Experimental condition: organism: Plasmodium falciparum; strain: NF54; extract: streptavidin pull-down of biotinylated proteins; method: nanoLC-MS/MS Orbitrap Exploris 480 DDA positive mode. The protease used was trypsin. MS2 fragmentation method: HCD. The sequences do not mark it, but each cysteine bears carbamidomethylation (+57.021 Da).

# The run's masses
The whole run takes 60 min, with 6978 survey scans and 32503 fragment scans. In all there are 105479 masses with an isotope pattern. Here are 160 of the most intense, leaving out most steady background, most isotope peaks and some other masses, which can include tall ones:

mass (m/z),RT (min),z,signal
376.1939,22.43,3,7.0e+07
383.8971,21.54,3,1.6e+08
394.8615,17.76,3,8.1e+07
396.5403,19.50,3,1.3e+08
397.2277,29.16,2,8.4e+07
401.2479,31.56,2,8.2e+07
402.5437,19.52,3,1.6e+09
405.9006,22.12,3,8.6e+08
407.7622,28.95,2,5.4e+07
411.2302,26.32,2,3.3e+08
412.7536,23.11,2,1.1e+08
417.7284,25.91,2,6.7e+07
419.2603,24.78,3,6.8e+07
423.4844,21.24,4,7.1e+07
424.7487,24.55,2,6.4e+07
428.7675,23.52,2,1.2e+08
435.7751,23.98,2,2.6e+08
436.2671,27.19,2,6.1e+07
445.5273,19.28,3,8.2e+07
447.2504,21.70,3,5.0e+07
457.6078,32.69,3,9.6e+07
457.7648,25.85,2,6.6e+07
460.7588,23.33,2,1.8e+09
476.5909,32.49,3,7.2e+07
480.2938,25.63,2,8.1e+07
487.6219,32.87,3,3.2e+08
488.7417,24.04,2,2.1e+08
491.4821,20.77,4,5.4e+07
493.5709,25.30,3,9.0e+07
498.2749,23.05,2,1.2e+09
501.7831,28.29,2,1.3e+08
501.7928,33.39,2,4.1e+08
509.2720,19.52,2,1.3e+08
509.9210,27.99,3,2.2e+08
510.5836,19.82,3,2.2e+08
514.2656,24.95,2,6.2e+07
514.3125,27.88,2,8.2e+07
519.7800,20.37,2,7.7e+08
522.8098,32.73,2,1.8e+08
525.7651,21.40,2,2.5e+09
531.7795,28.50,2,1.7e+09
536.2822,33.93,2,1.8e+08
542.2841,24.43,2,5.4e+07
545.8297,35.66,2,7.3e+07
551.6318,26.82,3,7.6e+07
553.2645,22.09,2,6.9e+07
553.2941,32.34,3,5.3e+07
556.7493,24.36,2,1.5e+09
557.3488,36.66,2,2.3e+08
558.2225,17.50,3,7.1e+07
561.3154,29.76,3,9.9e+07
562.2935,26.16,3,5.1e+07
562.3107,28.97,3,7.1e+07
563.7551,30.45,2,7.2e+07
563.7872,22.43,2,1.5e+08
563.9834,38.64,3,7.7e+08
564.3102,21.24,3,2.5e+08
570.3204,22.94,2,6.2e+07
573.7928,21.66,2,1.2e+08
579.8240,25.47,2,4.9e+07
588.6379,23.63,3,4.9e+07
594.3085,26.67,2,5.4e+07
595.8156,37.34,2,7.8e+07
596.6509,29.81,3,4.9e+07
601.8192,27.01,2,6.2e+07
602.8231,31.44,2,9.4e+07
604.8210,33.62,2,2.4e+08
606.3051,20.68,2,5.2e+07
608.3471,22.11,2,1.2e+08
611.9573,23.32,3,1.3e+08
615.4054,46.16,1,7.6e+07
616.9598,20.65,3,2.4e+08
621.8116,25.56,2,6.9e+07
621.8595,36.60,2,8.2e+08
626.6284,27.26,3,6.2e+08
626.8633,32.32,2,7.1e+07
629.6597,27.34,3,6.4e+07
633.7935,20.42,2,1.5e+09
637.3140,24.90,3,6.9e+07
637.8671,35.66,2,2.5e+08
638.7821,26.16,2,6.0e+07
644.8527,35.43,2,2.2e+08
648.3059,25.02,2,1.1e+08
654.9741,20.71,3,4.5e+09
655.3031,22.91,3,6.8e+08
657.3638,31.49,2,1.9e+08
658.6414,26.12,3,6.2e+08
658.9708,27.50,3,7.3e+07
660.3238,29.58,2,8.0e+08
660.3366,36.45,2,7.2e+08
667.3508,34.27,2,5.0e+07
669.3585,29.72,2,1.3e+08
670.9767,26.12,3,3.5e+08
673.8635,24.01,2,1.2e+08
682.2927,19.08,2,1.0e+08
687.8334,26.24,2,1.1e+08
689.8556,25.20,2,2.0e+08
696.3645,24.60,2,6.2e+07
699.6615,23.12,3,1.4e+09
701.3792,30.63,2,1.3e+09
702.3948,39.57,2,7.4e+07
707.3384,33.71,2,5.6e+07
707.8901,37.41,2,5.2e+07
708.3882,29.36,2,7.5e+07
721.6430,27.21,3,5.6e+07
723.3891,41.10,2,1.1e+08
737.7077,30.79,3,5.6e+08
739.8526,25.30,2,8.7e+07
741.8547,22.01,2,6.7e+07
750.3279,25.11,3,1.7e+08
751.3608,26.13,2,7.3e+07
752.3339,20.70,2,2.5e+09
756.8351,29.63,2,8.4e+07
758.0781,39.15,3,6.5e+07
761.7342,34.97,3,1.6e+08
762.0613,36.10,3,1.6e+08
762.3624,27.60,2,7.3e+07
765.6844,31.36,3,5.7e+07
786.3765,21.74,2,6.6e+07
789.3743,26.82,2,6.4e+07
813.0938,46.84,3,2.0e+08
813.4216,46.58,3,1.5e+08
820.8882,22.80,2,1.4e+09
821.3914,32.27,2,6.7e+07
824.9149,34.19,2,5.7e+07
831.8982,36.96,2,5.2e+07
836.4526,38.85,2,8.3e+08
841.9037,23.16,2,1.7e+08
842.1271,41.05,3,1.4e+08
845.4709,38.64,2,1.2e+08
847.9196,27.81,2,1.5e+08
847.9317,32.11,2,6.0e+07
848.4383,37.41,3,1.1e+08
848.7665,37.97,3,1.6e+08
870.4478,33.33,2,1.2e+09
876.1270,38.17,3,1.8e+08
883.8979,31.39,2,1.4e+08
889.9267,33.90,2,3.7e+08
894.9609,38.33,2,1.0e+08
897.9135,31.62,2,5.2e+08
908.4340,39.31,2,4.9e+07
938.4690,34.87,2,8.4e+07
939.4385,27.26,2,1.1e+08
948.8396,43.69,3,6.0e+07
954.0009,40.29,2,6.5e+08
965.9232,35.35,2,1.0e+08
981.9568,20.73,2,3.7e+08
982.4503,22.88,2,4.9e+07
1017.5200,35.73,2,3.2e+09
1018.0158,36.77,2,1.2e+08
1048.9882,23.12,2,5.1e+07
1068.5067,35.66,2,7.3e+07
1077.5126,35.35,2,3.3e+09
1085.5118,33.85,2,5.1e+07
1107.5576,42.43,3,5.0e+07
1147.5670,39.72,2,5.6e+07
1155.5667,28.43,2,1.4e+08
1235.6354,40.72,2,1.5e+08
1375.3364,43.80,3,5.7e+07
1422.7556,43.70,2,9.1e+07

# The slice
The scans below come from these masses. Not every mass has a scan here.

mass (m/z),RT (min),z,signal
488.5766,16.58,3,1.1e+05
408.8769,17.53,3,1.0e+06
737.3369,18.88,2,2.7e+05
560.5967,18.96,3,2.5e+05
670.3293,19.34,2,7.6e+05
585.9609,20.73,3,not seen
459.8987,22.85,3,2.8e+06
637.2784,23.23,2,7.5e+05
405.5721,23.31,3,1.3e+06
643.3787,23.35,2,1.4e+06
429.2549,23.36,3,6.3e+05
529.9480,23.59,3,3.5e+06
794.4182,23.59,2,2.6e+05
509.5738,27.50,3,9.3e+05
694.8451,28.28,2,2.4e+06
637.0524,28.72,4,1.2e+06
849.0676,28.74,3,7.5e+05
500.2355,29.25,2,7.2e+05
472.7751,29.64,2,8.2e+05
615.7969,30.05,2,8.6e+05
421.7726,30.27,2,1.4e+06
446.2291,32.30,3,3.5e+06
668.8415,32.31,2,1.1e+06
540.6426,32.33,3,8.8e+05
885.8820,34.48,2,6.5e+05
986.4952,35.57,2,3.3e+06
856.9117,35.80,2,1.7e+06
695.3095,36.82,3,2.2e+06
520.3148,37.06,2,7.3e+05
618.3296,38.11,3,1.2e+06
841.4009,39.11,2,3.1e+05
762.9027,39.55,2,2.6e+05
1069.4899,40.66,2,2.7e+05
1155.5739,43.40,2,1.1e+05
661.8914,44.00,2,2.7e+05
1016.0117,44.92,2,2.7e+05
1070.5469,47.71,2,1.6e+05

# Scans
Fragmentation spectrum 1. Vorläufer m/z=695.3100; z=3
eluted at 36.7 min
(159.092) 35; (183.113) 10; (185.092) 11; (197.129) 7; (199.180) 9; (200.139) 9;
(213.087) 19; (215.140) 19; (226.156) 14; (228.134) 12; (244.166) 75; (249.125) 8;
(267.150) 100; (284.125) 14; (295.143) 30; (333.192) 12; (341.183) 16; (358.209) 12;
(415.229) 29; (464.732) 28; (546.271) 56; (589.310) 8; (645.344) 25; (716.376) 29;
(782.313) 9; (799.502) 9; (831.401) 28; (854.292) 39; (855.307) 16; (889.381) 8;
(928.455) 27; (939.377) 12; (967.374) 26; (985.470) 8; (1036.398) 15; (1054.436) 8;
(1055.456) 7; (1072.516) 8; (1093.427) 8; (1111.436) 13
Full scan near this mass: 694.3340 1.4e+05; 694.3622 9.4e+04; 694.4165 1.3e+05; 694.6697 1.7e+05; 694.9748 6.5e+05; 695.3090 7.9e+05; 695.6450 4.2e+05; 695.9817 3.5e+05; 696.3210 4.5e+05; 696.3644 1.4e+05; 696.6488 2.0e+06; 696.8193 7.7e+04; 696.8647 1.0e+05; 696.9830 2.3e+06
Possible sequences: unassigned

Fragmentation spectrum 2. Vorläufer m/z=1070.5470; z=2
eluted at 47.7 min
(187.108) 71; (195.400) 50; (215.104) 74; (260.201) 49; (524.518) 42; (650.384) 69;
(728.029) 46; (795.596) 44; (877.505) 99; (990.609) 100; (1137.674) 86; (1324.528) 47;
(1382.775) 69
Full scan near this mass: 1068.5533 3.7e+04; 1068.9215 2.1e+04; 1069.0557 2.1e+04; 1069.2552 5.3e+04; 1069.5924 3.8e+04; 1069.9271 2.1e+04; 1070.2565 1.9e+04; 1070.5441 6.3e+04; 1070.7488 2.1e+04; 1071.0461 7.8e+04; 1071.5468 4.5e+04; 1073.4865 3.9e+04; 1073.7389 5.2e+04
Possible sequences:
1. DVIDNNSNMFINLYNILK, probability 0.90
Annotation:
187.108: a2
215.104: b2
260.201: y2
650.384: y5
877.505: y7
990.609: y8
1137.674: y9
1382.775: y11

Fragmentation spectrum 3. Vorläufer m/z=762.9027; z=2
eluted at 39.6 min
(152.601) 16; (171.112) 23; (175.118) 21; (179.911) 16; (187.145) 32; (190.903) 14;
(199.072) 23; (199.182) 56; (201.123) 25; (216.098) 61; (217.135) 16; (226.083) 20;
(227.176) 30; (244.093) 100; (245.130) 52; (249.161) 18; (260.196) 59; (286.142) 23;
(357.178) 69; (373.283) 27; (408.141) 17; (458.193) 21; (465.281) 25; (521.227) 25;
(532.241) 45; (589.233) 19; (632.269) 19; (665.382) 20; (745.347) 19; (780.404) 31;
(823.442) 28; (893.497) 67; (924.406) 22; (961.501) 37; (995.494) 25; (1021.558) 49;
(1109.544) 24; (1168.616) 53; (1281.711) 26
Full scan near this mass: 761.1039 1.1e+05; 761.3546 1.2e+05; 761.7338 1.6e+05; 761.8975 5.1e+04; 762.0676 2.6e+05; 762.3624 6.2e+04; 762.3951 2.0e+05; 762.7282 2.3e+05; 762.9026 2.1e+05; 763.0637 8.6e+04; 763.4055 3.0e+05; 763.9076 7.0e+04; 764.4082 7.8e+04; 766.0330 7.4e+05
Possible sequences:
1. NELFQLDEYIIK, probability 0.99
Annotation:
199.182: internal II-CO
216.098: a2
226.083: b2-H2O
227.176: internal II
244.093: b2
260.196: y2
357.178: b3
373.283: y3
408.141: internal DEY
521.227: internal LDEY
665.382: y5
780.404: y6
893.497: y7
1021.558: y8
1168.616: y9
1281.711: y10

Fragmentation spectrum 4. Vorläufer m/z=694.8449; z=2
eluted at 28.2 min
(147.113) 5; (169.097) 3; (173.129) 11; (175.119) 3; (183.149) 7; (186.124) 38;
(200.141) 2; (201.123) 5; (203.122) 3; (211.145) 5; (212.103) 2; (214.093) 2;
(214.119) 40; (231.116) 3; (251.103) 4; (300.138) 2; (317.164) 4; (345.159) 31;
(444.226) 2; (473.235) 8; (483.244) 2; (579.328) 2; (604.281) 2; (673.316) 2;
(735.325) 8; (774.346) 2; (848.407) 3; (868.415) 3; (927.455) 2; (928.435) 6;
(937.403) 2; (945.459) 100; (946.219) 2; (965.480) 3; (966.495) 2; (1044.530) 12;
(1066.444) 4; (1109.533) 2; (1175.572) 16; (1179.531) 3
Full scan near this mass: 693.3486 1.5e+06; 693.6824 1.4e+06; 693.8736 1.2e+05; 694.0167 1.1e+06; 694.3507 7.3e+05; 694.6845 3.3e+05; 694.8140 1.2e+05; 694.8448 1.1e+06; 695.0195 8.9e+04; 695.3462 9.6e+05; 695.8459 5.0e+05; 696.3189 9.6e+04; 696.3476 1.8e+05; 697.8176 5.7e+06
Possible sequences:
1. NVMVPIMNNNSR, probability 0.99
Annotation:
175.119: y1
183.149: internal PI-CO
186.124: a2
203.122: internal VM-CO
211.145: internal PI
214.119: b2
231.116: internal VM
317.164: a3
345.159: b3
444.226: b4
473.235: y8²⁺
604.281: y5
735.325: y6
848.407: y7
927.455: y8-H2O
928.435: y8-NH3
945.459: y8
1044.530: y9
1109.533: b10-H2O
1175.572: y10

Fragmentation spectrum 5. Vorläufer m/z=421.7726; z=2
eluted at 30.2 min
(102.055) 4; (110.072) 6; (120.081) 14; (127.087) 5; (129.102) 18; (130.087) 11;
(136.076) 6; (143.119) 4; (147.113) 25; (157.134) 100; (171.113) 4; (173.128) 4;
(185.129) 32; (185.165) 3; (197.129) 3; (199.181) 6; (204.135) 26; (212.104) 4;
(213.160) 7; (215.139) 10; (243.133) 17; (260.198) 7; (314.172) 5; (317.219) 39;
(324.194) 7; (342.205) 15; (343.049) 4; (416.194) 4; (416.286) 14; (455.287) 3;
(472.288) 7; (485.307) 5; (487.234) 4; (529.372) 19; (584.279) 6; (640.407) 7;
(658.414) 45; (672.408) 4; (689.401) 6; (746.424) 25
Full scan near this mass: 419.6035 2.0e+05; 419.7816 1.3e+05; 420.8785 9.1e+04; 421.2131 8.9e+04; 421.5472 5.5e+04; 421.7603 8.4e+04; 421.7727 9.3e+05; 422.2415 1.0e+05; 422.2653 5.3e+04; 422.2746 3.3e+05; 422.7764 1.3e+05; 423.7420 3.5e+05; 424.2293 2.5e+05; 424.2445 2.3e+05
Possible sequences:
1. ALELVLGK, probability 0.99
Annotation:
102.055: Imm-E
129.102: y1-H2O
130.087: y1-NH3
143.119: internal LG-CO
147.113: y1
157.134: a2
171.113: internal LG
185.129: b2
185.165: internal LV-CO
204.135: y2
213.160: internal LV
215.139: internal LE-CO
243.133: internal LE
314.172: b3
317.219: y3
324.194: internal ELV-H2O
342.205: internal ELV
416.286: y4
455.287: internal LELV
529.372: y5
640.407: y6-H2O
658.414: y6

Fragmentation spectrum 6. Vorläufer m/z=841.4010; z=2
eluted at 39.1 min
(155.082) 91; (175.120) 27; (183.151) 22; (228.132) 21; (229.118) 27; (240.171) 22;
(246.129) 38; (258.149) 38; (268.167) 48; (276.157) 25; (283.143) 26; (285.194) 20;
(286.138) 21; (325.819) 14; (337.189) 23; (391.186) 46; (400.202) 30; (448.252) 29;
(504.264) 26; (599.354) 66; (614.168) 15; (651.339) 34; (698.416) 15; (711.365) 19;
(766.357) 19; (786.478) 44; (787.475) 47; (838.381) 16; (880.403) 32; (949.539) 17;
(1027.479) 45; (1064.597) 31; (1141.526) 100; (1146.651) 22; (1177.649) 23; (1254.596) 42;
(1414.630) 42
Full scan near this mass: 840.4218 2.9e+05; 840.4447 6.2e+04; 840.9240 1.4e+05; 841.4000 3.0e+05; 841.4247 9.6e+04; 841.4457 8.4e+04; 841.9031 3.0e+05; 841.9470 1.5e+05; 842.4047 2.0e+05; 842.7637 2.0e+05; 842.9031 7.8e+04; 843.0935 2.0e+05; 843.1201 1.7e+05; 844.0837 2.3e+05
Possible sequences:
1. GPLCINFNDFIDEK, probability 0.99
Annotation:
155.082: b2
229.118: internal ID
240.171: a3
258.149: y2-H2O
268.167: b3
276.157: y2
391.186: y3
504.264: y4
651.339: y5
766.357: y6
880.403: y7
1027.479: y8
1141.526: y9
1254.596: y10
1414.630: y11

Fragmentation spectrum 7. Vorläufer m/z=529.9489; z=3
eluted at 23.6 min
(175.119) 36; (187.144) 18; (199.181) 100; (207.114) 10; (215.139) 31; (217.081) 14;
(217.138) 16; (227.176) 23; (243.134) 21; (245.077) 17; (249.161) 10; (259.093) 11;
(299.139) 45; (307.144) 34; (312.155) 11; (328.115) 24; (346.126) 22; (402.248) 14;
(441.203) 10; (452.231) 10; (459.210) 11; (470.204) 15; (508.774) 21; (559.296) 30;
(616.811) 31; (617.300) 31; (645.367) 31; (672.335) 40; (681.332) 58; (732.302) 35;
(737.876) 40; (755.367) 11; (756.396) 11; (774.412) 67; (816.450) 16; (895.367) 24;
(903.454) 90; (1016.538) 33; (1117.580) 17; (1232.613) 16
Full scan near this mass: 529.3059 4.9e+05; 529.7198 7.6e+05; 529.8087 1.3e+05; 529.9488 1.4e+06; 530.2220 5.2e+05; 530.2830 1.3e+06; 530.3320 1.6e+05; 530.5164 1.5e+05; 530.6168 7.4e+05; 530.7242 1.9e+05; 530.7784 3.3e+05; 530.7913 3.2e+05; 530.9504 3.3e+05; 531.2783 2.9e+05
Possible sequences:
1. ILEDTLEEDKNIR, probability 0.99
Annotation:
175.119: y1
187.144: internal TL-CO
199.181: a2
215.139: internal TL
217.081: internal DT
227.176: b2
243.134: internal LE
245.077: internal ED
259.093: internal EE
328.115: internal EDT-H2O
346.126: internal EDT
402.248: y3
452.231: y7²⁺
459.210: internal LEDT
508.774: y8²⁺
559.296: y9²⁺
616.811: y10²⁺
645.367: y5
681.332: y11²⁺
737.876: y12²⁺
756.396: y6-H2O
774.412: y6
903.454: y7
1016.538: y8
1117.580: y9
1232.613: y10

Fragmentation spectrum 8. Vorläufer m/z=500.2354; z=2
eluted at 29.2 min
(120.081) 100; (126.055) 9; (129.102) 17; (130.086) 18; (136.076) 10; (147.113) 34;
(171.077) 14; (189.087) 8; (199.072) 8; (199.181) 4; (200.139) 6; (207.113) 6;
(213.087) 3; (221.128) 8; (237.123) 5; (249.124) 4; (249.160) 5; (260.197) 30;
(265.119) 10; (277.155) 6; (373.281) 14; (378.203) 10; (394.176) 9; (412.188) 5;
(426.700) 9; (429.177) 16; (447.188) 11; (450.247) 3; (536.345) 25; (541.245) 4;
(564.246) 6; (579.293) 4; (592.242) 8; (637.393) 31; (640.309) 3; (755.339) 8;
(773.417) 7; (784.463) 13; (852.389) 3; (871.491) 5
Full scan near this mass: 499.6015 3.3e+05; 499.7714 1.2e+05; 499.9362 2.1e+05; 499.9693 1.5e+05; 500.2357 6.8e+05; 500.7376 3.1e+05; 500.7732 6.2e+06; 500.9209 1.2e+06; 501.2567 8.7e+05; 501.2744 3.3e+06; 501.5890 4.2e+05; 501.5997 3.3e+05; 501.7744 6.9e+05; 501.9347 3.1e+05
Possible sequences:
1. FPDVFCSK, probability 0.99
Annotation:
120.081: Imm-F
129.102: y1-H2O
130.086: y1-NH3
147.113: y1
394.176: y3
426.700: y7²⁺
541.245: y4
640.309: y5
755.339: y6
852.389: y7

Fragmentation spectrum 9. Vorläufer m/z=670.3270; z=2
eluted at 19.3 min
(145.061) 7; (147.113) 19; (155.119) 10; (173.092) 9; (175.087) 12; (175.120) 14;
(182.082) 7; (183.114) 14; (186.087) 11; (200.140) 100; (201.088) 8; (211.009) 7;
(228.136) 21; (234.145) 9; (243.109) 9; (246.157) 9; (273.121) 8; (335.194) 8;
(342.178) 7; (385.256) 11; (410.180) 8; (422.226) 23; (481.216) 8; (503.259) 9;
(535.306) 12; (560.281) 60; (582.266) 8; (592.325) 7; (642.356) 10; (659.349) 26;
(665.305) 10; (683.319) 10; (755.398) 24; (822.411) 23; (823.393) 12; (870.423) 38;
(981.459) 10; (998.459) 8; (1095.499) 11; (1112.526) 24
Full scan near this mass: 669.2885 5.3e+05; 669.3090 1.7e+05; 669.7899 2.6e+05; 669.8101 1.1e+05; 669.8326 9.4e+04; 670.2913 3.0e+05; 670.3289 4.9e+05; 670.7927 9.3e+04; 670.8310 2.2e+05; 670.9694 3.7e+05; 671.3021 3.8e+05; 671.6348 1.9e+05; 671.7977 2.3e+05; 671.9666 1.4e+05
Possible sequences:
1. NINQN[Deamidated]GYLSTSK, probability 0.99
Annotation:
147.113: y1
200.140: a2
228.136: b2
234.145: y2
243.109: internal NQ
335.194: y3
342.178: b3
422.226: y4
535.306: y5
755.398: y7
870.423: y8
981.459: y9-NH3
1095.499: y10-NH3
1112.526: y10

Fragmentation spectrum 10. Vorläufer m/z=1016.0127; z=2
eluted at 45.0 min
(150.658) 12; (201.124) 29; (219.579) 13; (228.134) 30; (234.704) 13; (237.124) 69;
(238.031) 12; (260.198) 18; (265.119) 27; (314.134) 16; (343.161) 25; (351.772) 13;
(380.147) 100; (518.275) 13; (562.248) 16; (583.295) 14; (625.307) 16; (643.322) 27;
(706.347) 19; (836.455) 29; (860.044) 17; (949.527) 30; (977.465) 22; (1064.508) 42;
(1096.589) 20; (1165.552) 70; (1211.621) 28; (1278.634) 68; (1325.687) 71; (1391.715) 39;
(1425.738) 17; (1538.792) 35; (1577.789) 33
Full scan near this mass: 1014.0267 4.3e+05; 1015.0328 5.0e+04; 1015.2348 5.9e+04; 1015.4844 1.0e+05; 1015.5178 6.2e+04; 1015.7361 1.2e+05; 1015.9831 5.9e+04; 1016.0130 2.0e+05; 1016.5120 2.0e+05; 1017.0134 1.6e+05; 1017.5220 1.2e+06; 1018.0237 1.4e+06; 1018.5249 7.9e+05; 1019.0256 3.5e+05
Possible sequences:
1. TYDINVNDFLNDSFLLK, probability 0.99
Annotation:
228.134: internal IN
237.124: a2
260.198: y2
265.119: b2
343.161: internal DIN
380.147: b3
706.347: b6
836.455: y7
949.527: y8
1096.589: y9
1211.621: y10
1325.687: y11
1538.792: y13

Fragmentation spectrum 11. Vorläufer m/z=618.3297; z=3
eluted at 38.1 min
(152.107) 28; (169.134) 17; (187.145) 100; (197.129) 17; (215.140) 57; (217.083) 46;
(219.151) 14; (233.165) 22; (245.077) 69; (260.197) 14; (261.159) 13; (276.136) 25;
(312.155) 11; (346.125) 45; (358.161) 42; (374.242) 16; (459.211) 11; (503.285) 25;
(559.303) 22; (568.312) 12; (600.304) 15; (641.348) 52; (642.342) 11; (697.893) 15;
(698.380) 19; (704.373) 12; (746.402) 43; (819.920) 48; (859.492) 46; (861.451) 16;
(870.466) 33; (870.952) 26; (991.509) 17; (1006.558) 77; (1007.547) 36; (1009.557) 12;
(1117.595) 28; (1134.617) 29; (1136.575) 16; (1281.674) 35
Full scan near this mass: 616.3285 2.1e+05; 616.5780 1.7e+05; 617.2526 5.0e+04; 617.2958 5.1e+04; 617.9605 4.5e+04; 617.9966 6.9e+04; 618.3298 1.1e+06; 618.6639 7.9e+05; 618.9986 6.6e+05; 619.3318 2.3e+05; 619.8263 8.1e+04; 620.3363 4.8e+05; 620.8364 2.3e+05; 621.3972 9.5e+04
Possible sequences:
1. LTDEIFQFIKDENLK, probability 0.99
Annotation:
187.145: a2
197.129: b2-H2O
215.140: b2
217.083: internal TD
233.165: internal IF-CO
245.077: internal DE
260.197: y2
261.159: internal IF
276.136: internal FQ
312.155: b3-H2O
346.125: internal TDE
358.161: internal DEI
374.242: y3
459.211: b4
503.285: y4
559.303: y9-NH3²⁺
600.304: y5-H2O
641.348: y10²⁺
697.893: y11²⁺
746.402: y6
819.920: y13²⁺
859.492: y7
861.451: y14-H2O²⁺
1006.558: y8
1117.595: y9-NH3
1134.617: y9
1281.674: y10

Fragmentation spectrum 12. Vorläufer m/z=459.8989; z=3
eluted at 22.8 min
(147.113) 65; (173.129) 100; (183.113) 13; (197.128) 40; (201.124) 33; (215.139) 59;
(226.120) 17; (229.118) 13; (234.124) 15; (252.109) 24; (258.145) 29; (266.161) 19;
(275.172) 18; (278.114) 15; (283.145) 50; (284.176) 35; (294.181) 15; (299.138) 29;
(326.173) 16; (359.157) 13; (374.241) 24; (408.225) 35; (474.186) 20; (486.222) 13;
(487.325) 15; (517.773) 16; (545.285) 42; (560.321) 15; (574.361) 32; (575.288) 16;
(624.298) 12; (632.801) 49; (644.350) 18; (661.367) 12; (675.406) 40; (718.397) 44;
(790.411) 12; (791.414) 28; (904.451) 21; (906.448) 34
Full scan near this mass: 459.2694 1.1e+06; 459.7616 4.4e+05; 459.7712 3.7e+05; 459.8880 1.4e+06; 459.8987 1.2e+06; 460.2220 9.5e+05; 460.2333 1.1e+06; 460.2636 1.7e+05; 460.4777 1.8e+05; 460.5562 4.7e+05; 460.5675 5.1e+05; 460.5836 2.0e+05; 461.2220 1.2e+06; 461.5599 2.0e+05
Possible sequences:
1. IDDKDFVHNFK, probability 0.99
Annotation:
147.113: y1
201.124: a2
229.118: b2
294.181: y2
359.157: b6-NH3²⁺
408.225: y3
474.186: internal DDKD
517.773: y8²⁺
545.285: y4
575.288: y9²⁺
632.801: y10²⁺
644.350: y5
791.414: y6
906.448: y7
Probable co-eluting peptide: FYYNETYIHK (3+, m/z 459.89): y4 560.321, y5 661.367, y6 790.411, y7 904.451

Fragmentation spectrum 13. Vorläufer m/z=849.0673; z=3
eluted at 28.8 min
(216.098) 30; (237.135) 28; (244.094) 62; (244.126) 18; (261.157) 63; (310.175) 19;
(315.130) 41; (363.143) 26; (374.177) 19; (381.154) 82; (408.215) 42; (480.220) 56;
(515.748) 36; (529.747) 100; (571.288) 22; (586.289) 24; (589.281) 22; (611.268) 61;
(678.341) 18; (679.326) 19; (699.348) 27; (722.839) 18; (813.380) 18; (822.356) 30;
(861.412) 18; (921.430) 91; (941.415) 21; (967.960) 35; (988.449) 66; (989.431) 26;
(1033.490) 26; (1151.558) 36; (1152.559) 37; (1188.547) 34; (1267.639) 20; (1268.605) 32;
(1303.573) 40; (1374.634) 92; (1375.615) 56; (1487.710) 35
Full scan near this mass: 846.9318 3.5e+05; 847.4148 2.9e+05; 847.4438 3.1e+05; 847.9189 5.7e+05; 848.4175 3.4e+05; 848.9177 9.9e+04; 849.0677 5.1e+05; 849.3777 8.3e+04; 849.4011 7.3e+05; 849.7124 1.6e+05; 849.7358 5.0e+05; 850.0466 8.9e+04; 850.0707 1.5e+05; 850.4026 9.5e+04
Possible sequences:
1. NEHVMPNVHIADSISSDQYFNK, probability 0.99
Annotation:
216.098: a2
237.135: internal HV
244.094: b2
244.126: y2-NH3
261.157: y2
363.143: b3-H2O
381.154: b3
480.220: b4
529.747: b9²⁺
571.288: y4
586.289: b10²⁺
611.268: b5
679.326: b12²⁺
699.348: y5
722.839: b13²⁺
822.356: b7
921.430: b8
967.960: y17²⁺
988.449: y8
1033.490: y18²⁺
1151.558: y20²⁺
1188.547: y10
1303.573: y11
1374.634: y12
1487.710: y13

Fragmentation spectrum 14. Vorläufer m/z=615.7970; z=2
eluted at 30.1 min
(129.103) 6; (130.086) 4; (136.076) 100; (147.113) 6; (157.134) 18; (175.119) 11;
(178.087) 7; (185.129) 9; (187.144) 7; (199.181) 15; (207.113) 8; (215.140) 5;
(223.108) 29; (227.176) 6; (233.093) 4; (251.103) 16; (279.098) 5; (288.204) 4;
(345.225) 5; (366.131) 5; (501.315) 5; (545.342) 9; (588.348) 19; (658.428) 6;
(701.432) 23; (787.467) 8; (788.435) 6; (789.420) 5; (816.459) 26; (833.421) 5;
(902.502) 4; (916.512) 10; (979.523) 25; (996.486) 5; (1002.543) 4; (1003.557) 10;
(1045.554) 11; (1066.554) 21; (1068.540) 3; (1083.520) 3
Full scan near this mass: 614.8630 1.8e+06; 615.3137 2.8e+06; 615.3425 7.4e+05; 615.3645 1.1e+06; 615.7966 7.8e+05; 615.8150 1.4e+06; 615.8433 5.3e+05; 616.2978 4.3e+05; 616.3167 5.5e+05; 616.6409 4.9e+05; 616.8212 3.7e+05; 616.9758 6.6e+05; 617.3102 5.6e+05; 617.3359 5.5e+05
Possible sequences:
1. FSYDNMLNVK, probability 0.90
Annotation:
129.103: y1-H2O
130.086: y1-NH3
136.076: Imm-Y
147.113: y1
207.113: a2
366.131: internal SYD
833.421: y7
996.486: y8
1083.520: y9
Probable co-eluting peptide: YSYDLSNVIR (2+, m/z 615.31): y1 175.119, b2 251.103, y2 288.204, y4 501.315, y5 588.348, y6 701.432, y7 816.459, y8 979.523, y9 1066.554

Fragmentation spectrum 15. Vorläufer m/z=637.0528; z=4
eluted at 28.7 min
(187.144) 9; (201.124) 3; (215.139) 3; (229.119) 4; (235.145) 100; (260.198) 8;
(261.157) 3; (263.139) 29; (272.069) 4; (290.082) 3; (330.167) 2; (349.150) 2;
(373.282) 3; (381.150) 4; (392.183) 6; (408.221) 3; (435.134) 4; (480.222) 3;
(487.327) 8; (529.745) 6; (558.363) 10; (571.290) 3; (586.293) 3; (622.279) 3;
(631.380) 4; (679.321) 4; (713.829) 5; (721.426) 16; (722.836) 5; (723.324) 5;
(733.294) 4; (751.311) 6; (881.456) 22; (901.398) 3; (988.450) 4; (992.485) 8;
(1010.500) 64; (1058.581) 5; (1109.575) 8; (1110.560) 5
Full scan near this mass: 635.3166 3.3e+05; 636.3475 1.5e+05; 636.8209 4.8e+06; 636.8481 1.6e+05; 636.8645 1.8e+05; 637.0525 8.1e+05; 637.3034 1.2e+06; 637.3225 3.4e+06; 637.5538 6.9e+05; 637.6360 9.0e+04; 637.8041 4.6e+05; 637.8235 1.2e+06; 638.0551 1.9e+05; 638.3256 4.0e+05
Same neutral mass as scan 13, at another charge and at about the same time. Recurring here: scan 13's b4, b9²⁺, b10²⁺, b12²⁺, b13²⁺, y2, y4 and y8.
Possible sequences:
1. NEHVMPNVHIADSISSDQYFNK, probability 0.90
Annotation:
261.157: y2
381.150: b3
408.221: y3
480.222: b4
529.745: b9²⁺
571.290: y4
586.293: b10²⁺
679.321: b12²⁺
713.829: b13-H2O²⁺
722.836: b13²⁺
901.398: y7
988.450: y8
Probable co-eluting peptide: YVECYANILK (2+, m/z 636.82): y2 260.198, b2 263.139, y3 373.282, b3 392.183, y4 487.327, y5 558.363, y6 721.426, y7 881.456, y8 1010.500, y9 1109.575

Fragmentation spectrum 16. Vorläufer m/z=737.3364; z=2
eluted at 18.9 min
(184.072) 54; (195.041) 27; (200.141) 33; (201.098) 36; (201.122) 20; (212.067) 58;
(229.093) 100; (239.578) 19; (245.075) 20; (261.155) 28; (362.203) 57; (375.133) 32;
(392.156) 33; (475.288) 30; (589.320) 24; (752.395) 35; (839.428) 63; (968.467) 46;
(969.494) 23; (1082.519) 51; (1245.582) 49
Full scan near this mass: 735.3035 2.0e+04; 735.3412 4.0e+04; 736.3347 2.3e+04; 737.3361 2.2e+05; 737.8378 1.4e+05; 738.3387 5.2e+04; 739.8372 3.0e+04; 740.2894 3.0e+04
Possible sequences:
1. NNYNESYNITNK, probability 0.99
Annotation:
201.098: a2
212.067: b2-NH3
229.093: b2
261.155: y2
362.203: y3
375.133: b3-NH3
392.156: b3
475.288: y4
589.320: y5
752.395: y6
839.428: y7
968.467: y8
1082.519: y9
1245.582: y10

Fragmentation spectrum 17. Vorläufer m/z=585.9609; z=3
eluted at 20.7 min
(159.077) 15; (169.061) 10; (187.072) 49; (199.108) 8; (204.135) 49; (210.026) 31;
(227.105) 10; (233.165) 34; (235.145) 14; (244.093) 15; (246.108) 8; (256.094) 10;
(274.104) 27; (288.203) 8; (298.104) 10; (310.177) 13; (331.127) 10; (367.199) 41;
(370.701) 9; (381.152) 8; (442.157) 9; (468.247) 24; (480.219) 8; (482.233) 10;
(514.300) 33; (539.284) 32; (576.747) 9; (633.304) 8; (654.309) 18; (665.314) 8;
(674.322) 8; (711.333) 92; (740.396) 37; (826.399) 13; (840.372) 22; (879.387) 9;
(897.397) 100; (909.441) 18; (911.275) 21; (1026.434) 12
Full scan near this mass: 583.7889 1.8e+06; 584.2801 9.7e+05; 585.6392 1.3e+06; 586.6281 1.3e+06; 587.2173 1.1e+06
Possible sequences:
1. NEHVISLHDTSNVYK, probability 0.90
Annotation:
244.093: b2
310.177: y2
381.152: b3
480.219: b4
482.233: y8²⁺
665.314: b12-H2O²⁺
674.322: b12²⁺
826.399: y7

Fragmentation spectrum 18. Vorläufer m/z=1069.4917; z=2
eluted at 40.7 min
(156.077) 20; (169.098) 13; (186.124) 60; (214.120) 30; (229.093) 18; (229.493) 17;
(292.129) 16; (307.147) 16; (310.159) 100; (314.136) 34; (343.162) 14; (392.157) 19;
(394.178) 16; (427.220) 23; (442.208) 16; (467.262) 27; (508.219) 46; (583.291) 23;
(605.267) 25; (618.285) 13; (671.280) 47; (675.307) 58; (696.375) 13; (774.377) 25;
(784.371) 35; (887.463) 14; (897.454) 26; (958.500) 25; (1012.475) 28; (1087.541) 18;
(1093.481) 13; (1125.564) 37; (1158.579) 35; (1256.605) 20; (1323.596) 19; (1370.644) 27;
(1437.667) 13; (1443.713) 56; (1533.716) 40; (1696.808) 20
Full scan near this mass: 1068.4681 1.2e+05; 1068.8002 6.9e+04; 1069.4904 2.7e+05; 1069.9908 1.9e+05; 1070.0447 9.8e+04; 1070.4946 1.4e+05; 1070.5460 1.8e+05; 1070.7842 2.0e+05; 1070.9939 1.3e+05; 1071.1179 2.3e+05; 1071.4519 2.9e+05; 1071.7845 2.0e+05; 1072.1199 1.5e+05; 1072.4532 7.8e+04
Possible sequences:
1. NVNNYYNMLDLLYNSCK, probability 0.99
Annotation:
186.124: a2
214.120: b2
229.093: internal NN
307.147: y2
392.157: internal NNY
394.178: y3
442.208: b4
508.219: y4
605.267: b5
671.280: y5
784.371: y6
897.454: y7
1012.475: y8
1125.564: y9
1256.605: y10
1370.644: y11
1533.716: y12

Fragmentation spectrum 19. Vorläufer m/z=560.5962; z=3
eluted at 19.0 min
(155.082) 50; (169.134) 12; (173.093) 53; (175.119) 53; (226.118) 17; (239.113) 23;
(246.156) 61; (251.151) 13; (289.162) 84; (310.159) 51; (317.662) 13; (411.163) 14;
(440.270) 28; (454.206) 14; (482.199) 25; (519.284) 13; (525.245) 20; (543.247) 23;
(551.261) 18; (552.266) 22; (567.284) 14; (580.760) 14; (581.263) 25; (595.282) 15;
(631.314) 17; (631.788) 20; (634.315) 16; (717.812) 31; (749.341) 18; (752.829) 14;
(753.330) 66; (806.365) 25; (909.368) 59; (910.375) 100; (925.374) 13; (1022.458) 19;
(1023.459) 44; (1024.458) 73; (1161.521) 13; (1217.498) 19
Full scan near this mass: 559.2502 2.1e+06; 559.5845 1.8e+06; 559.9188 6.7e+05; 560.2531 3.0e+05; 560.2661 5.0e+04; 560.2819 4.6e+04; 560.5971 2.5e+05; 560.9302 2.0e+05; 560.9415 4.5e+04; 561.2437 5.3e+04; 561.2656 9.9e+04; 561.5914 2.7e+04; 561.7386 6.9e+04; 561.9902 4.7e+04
Possible sequences:
1. K[Biotin]IYNEGDDDTKR, probability 0.40
Annotation:
175.119: y1
226.118: b2-NH3²⁺
317.662: y5²⁺
440.270: a2
519.284: y4
634.315: y5
749.341: y6
753.330: b11²⁺
806.365: y7

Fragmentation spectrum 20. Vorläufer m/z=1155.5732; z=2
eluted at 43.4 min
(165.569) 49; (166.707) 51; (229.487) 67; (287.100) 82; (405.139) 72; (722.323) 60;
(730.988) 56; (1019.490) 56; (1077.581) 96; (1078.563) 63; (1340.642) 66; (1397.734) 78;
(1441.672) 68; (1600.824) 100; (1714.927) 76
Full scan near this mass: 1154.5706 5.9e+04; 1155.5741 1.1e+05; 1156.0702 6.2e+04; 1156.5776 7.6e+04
Possible sequences:
1. DGNFYLGFGYVGSDSLLLSTGK, probability 0.60
Annotation:
287.100: b3
1077.581: y11
1600.824: y16

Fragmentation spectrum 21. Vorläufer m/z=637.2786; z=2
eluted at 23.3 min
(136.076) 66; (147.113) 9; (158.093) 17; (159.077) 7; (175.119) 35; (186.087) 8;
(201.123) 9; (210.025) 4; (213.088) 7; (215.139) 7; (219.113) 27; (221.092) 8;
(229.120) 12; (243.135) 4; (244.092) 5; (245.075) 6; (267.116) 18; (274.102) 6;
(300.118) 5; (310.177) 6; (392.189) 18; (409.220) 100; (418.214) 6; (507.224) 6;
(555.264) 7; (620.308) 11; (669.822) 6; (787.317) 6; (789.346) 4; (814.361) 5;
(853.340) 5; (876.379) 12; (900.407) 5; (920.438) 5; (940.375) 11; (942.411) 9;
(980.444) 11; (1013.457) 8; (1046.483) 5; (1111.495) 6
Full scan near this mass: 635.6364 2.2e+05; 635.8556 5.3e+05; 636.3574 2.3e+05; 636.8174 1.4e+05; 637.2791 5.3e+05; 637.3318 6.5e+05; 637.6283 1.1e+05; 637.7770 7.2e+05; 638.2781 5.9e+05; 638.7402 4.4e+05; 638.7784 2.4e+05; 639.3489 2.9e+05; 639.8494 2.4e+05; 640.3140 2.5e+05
Possible sequences:
1. YGLSCM[Oxidation]QGWR, probability 0.99
Annotation:
136.076: Imm-Y
158.093: y1-NH3
175.119: y1
221.092: b2
418.214: y3
789.346: y6-CH4SO
853.340: y6
876.379: y7-CH4SO
940.375: y7
1046.483: y9-CH4SO

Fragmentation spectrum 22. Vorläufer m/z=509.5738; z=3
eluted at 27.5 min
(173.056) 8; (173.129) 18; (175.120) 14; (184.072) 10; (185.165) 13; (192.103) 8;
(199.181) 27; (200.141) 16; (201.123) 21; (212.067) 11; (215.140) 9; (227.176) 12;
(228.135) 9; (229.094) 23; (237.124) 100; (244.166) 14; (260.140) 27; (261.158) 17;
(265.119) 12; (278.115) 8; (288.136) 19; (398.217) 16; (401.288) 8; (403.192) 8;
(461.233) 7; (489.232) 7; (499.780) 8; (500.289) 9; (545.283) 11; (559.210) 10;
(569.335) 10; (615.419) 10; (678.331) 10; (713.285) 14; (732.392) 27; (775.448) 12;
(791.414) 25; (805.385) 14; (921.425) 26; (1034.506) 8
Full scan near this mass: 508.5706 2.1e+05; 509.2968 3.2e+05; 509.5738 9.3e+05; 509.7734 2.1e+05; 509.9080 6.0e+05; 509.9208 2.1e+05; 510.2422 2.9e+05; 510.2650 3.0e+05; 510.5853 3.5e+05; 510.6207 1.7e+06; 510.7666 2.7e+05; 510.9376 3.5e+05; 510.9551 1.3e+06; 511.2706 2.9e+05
Possible sequences:
1. TYNNIDNFFHNK, probability 0.99
Annotation:
237.124: a2
261.158: y2
265.119: b2
398.217: y3
545.283: y4
921.425: y7
1034.506: y8

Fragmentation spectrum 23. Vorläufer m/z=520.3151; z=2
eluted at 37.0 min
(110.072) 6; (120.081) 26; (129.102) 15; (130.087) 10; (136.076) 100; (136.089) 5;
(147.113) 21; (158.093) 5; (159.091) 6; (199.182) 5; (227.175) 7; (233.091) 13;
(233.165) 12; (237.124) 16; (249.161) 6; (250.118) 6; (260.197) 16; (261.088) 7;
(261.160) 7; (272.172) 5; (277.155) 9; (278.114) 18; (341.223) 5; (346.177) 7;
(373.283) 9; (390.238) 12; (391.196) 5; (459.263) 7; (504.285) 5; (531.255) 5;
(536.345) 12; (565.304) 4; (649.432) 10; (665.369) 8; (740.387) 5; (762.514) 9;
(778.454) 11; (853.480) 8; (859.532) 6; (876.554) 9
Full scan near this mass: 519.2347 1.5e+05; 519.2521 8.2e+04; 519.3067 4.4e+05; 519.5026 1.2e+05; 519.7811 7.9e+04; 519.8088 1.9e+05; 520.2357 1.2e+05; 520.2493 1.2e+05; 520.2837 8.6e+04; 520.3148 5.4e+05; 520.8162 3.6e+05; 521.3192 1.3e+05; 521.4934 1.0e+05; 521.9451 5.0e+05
Possible sequences:
1. YNLLYIIK, probability 0.50
2. YNIIYLLK, probability 0.50
The sequence fits with Ile and with Leu.
Annotation for the first candidate:
129.102: y1-H2O
130.087: y1-NH3
136.076: Imm-Y
147.113: y1
199.182: internal LL-CO
227.175: internal LL
249.161: internal LY-CO
250.118: a2
260.197: y2
261.088: b2-NH3
277.155: internal LY
278.114: b2
373.283: y3
390.238: internal LLY
391.196: b3
504.285: b4
536.345: y4
649.432: y5
762.514: y6
859.532: y7-NH3
876.554: y7

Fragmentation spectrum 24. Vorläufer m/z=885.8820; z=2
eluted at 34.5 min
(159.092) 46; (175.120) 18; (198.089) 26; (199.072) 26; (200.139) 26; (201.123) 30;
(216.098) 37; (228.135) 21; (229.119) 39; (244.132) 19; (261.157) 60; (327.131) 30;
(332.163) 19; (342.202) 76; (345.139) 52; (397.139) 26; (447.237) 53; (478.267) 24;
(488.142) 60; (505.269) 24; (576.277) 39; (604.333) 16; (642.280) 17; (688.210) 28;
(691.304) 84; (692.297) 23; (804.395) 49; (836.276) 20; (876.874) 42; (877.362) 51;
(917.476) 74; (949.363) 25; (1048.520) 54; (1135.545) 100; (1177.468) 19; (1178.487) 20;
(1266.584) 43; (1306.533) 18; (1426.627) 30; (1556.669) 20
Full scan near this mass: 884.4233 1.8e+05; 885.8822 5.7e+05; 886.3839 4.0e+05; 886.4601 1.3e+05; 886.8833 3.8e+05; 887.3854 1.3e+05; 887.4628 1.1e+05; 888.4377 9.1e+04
Possible sequences:
1. QSECMSMLIDEWNK, probability 0.99
Annotation:
159.092: Imm-W
198.089: b2-H2O
199.072: b2-NH3
201.123: internal ID-CO
216.098: b2
229.119: internal ID
244.132: y2-NH3
261.157: y2
327.131: b3-H2O
332.163: internal SML
342.202: internal LID
345.139: b3
447.237: y3
488.142: b4-NH3
576.277: y4
691.304: y5
804.395: y6
836.276: b7-H2O
876.874: parent-H2O²⁺
877.362: parent-NH3²⁺
917.476: y7
949.363: b8-H2O
1048.520: y8
1135.545: y9
1177.468: b10-H2O
1266.584: y10
1306.533: b11-H2O
1426.627: y11

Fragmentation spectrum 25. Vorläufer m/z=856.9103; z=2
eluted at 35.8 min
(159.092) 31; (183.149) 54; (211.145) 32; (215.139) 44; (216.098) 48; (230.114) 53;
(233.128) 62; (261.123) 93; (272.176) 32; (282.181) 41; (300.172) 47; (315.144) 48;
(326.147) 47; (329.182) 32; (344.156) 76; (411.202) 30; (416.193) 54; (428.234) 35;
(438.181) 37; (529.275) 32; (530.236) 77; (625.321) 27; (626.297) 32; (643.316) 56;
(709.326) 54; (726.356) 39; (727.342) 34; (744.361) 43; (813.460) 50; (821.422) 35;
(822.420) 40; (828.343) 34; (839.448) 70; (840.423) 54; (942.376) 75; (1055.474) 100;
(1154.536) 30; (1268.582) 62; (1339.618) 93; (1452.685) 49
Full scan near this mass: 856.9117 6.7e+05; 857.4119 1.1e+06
Possible sequences:
1. YPIANVLNFNECMK, probability 0.99
Annotation:
233.128: a2
261.123: b2
282.181: internal PIA
438.181: y3
828.343: y6
942.376: y7
1055.474: y8
1154.536: y9
1268.582: y10
1339.618: y11
1452.685: y12

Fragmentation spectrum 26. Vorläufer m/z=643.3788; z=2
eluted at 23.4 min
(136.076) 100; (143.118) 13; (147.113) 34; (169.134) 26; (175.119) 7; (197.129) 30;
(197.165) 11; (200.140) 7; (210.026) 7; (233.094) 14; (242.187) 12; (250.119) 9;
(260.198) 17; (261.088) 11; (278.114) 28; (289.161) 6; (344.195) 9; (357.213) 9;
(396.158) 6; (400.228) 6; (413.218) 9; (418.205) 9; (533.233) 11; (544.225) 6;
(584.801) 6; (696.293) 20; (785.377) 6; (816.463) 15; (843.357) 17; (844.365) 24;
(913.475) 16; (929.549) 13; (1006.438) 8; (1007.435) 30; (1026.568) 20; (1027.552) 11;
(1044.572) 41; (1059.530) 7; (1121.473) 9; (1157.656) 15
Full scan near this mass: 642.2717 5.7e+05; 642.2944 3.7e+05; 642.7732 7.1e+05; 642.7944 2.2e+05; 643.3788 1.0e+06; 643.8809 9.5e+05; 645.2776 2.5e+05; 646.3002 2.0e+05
Possible sequences:
1. KIDINQSNIIK, probability 0.99
Annotation:
147.113: y1
242.187: b2
260.198: y2
357.213: b3
816.463: y7
913.475: b8
929.549: y8
1026.568: b9
1027.552: y9-NH3
1044.572: y9
1157.656: y10

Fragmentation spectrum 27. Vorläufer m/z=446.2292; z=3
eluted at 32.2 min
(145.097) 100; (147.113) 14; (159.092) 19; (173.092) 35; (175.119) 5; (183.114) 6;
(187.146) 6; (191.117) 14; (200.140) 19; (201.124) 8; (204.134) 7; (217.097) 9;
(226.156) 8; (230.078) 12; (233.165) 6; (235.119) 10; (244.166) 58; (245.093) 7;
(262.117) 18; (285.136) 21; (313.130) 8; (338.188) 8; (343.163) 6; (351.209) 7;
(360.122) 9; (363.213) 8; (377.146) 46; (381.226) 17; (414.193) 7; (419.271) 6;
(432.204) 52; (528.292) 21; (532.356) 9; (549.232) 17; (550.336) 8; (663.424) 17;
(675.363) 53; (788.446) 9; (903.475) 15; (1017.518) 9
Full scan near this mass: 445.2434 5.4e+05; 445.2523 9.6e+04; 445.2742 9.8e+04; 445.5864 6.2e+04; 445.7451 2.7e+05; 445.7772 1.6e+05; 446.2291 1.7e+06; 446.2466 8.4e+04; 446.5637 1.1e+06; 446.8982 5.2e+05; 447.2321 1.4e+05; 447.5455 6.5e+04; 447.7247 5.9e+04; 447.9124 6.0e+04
Possible sequences:
1. TAFNDIFFHPK, probability 0.99
Annotation:
145.097: a2
147.113: y1
173.092: b2
191.117: y3²⁺
226.156: y2-H2O
230.078: internal ND
235.119: internal HP
244.166: y2
262.117: internal FN
285.136: internal FH
338.188: y5²⁺
343.163: internal NDI
363.213: y3-H2O
377.146: internal FND
381.226: y3
432.204: internal FFH
528.292: y4
549.232: b5
675.363: y5
788.446: y6
903.475: y7
1017.518: y8

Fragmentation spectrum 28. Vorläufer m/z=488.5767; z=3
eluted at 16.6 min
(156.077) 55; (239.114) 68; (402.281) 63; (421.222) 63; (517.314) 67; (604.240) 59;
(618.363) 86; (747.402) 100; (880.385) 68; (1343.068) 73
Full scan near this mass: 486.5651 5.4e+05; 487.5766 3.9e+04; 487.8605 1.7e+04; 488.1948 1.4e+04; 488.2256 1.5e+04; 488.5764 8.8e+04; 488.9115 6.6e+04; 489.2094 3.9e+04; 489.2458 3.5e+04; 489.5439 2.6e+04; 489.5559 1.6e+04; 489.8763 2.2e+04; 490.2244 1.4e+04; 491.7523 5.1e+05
Possible sequences:
1. SDHTYIETDKVR, probability 0.90
Annotation:
239.114: internal HT
402.281: y3
517.314: y4
604.240: b5
618.363: y5
747.402: y6

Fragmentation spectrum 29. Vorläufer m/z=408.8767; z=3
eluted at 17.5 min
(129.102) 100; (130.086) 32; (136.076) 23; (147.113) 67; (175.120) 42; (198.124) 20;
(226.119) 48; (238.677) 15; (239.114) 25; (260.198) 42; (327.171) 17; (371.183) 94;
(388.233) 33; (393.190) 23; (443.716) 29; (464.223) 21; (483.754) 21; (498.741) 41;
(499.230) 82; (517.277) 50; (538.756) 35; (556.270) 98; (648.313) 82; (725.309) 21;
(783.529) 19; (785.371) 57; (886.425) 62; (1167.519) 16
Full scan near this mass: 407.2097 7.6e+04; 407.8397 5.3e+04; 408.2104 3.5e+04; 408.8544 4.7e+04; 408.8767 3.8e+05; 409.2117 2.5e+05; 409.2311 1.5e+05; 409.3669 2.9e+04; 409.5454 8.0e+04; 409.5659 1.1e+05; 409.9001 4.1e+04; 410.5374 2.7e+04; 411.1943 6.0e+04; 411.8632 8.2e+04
Possible sequences:
1. LPQTHMENVR, probability 0.99
Annotation:
175.120: y1
198.124: internal PQ-CO
226.119: internal PQ
239.114: internal TH
327.171: internal PQT
371.183: y9³⁺
388.233: y3
393.190: y6²⁺
443.716: y7²⁺
498.741: y8-H2O²⁺
499.230: y8-NH3²⁺
517.277: y4
556.270: y9²⁺
648.313: y5
785.371: y6
886.425: y7

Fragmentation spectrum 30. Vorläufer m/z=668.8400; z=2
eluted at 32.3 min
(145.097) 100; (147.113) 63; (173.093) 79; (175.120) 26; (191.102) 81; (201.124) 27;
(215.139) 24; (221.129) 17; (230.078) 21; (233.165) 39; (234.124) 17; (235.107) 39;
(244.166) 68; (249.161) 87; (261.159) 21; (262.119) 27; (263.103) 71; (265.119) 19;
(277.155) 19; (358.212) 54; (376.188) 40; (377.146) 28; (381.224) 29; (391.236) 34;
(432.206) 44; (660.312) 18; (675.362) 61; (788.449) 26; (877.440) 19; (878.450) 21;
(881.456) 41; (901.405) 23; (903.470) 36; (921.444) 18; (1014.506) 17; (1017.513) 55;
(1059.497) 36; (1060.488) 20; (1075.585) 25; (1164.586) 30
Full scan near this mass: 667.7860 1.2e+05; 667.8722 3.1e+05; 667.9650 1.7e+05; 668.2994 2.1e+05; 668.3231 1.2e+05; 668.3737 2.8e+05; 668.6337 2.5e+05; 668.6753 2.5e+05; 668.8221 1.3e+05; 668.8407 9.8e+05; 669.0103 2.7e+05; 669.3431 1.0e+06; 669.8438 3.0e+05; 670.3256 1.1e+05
The same neutral mass as scan 27, at another charge and at about the same time. Recurring here: scan 27's b2, y1, y2, y3, y5, y6, y7 and y8.
Possible sequences:
1. TAFNDIFFHPK, probability 0.99
Annotation:
145.097: a2
147.113: y1
173.093: b2
244.166: y2
376.188: internal DIF
377.146: internal FND
381.224: y3
432.206: internal FFH
675.362: y5
788.449: y6
903.470: y7
1017.513: y8
1164.586: y9

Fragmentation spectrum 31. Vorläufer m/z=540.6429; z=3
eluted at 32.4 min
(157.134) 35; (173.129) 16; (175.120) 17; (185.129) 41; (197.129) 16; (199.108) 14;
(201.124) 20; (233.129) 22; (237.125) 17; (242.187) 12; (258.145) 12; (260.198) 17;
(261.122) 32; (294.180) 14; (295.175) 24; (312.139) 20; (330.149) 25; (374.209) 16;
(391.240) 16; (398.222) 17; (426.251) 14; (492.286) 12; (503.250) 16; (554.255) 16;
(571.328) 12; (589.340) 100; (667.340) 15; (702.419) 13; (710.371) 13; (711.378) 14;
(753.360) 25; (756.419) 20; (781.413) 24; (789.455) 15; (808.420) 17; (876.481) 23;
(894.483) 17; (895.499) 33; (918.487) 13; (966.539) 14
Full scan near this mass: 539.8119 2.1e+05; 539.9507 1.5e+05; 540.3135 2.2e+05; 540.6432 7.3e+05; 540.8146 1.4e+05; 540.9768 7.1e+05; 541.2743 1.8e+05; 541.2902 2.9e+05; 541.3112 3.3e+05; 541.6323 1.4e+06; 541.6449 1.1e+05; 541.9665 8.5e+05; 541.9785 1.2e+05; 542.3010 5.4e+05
Possible sequences:
1. IKPYIESSLPTMLK, probability 0.99
Annotation:
242.187: b2
260.198: y2
295.175: y5²⁺
312.139: internal PTM-H2O
330.149: internal PTM
374.209: y3-NH3
391.240: y3
492.286: y4
503.250: internal PYIE
571.328: y5-H2O
589.340: y5
702.419: y6
789.455: y7
876.481: y8
918.487: b8

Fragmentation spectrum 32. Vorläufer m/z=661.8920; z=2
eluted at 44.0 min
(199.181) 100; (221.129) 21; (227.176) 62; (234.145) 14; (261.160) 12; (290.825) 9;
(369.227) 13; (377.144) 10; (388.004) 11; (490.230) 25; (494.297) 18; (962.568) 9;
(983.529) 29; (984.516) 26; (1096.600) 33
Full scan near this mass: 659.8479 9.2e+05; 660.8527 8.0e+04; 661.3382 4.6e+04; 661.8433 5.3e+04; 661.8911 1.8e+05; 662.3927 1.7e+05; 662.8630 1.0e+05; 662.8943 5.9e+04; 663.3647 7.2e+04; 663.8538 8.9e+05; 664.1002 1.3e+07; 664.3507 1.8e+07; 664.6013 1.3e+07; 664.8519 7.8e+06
Possible sequences:
1. ILINDFLFLSK, probability 0.90
Annotation:
199.181: a2
227.176: b2
234.145: y2
261.160: internal FL
377.144: internal NDF
490.230: internal INDF
494.297: y4
983.529: y8
1096.600: y9

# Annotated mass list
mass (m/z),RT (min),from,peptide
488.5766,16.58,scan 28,SDHTYIETDKVR
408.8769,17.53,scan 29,LPQTHMENVR
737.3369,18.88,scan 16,NNYNESYNITNK
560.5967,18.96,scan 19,K[Biotin]IYNEGDDDTKR (only a guess)
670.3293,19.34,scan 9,NINQN[Deamidated]GYLSTSK
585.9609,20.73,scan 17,NEHVISLHDTSNVYK
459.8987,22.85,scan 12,IDDKDFVHNFK
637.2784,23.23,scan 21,YGLSCM[Oxidation]QGWR
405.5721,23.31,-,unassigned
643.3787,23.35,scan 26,KIDINQSNIIK
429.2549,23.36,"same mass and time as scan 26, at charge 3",KIDINQSNIIK
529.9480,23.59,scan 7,ILEDTLEEDKNIR
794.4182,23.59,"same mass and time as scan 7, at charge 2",ILEDTLEEDKNIR
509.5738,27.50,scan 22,TYNNIDNFFHNK
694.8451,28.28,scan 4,NVMVPIMNNNSR
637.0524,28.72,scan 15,NEHVMPNVHIADSISSDQYFNK
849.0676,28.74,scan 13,NEHVMPNVHIADSISSDQYFNK
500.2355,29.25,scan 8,FPDVFCSK
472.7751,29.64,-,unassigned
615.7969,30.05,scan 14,FSYDNMLNVK
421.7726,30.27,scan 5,ALELVLGK
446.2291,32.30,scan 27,TAFNDIFFHPK
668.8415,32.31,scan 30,TAFNDIFFHPK
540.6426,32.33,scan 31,IKPYIESSLPTMLK
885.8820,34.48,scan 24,QSECMSMLIDEWNK
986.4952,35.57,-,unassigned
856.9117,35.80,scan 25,YPIANVLNFNECMK
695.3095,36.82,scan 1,unassigned
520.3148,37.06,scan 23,YNLLYIIK (I or L uncertain)
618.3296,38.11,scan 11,LTDEIFQFIKDENLK
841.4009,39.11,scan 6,GPLCINFNDFIDEK
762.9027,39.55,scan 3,NELFQLDEYIIK
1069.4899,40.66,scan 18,NVNNYYNMLDLLYNSCK
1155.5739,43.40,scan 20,DGNFYLGFGYVGSDSLLLSTGK (uncertain)
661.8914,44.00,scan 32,ILINDFLFLSK
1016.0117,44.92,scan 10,TYDINVNDFLNDSFLLK
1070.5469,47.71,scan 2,DVIDNNSNMFINLYNILK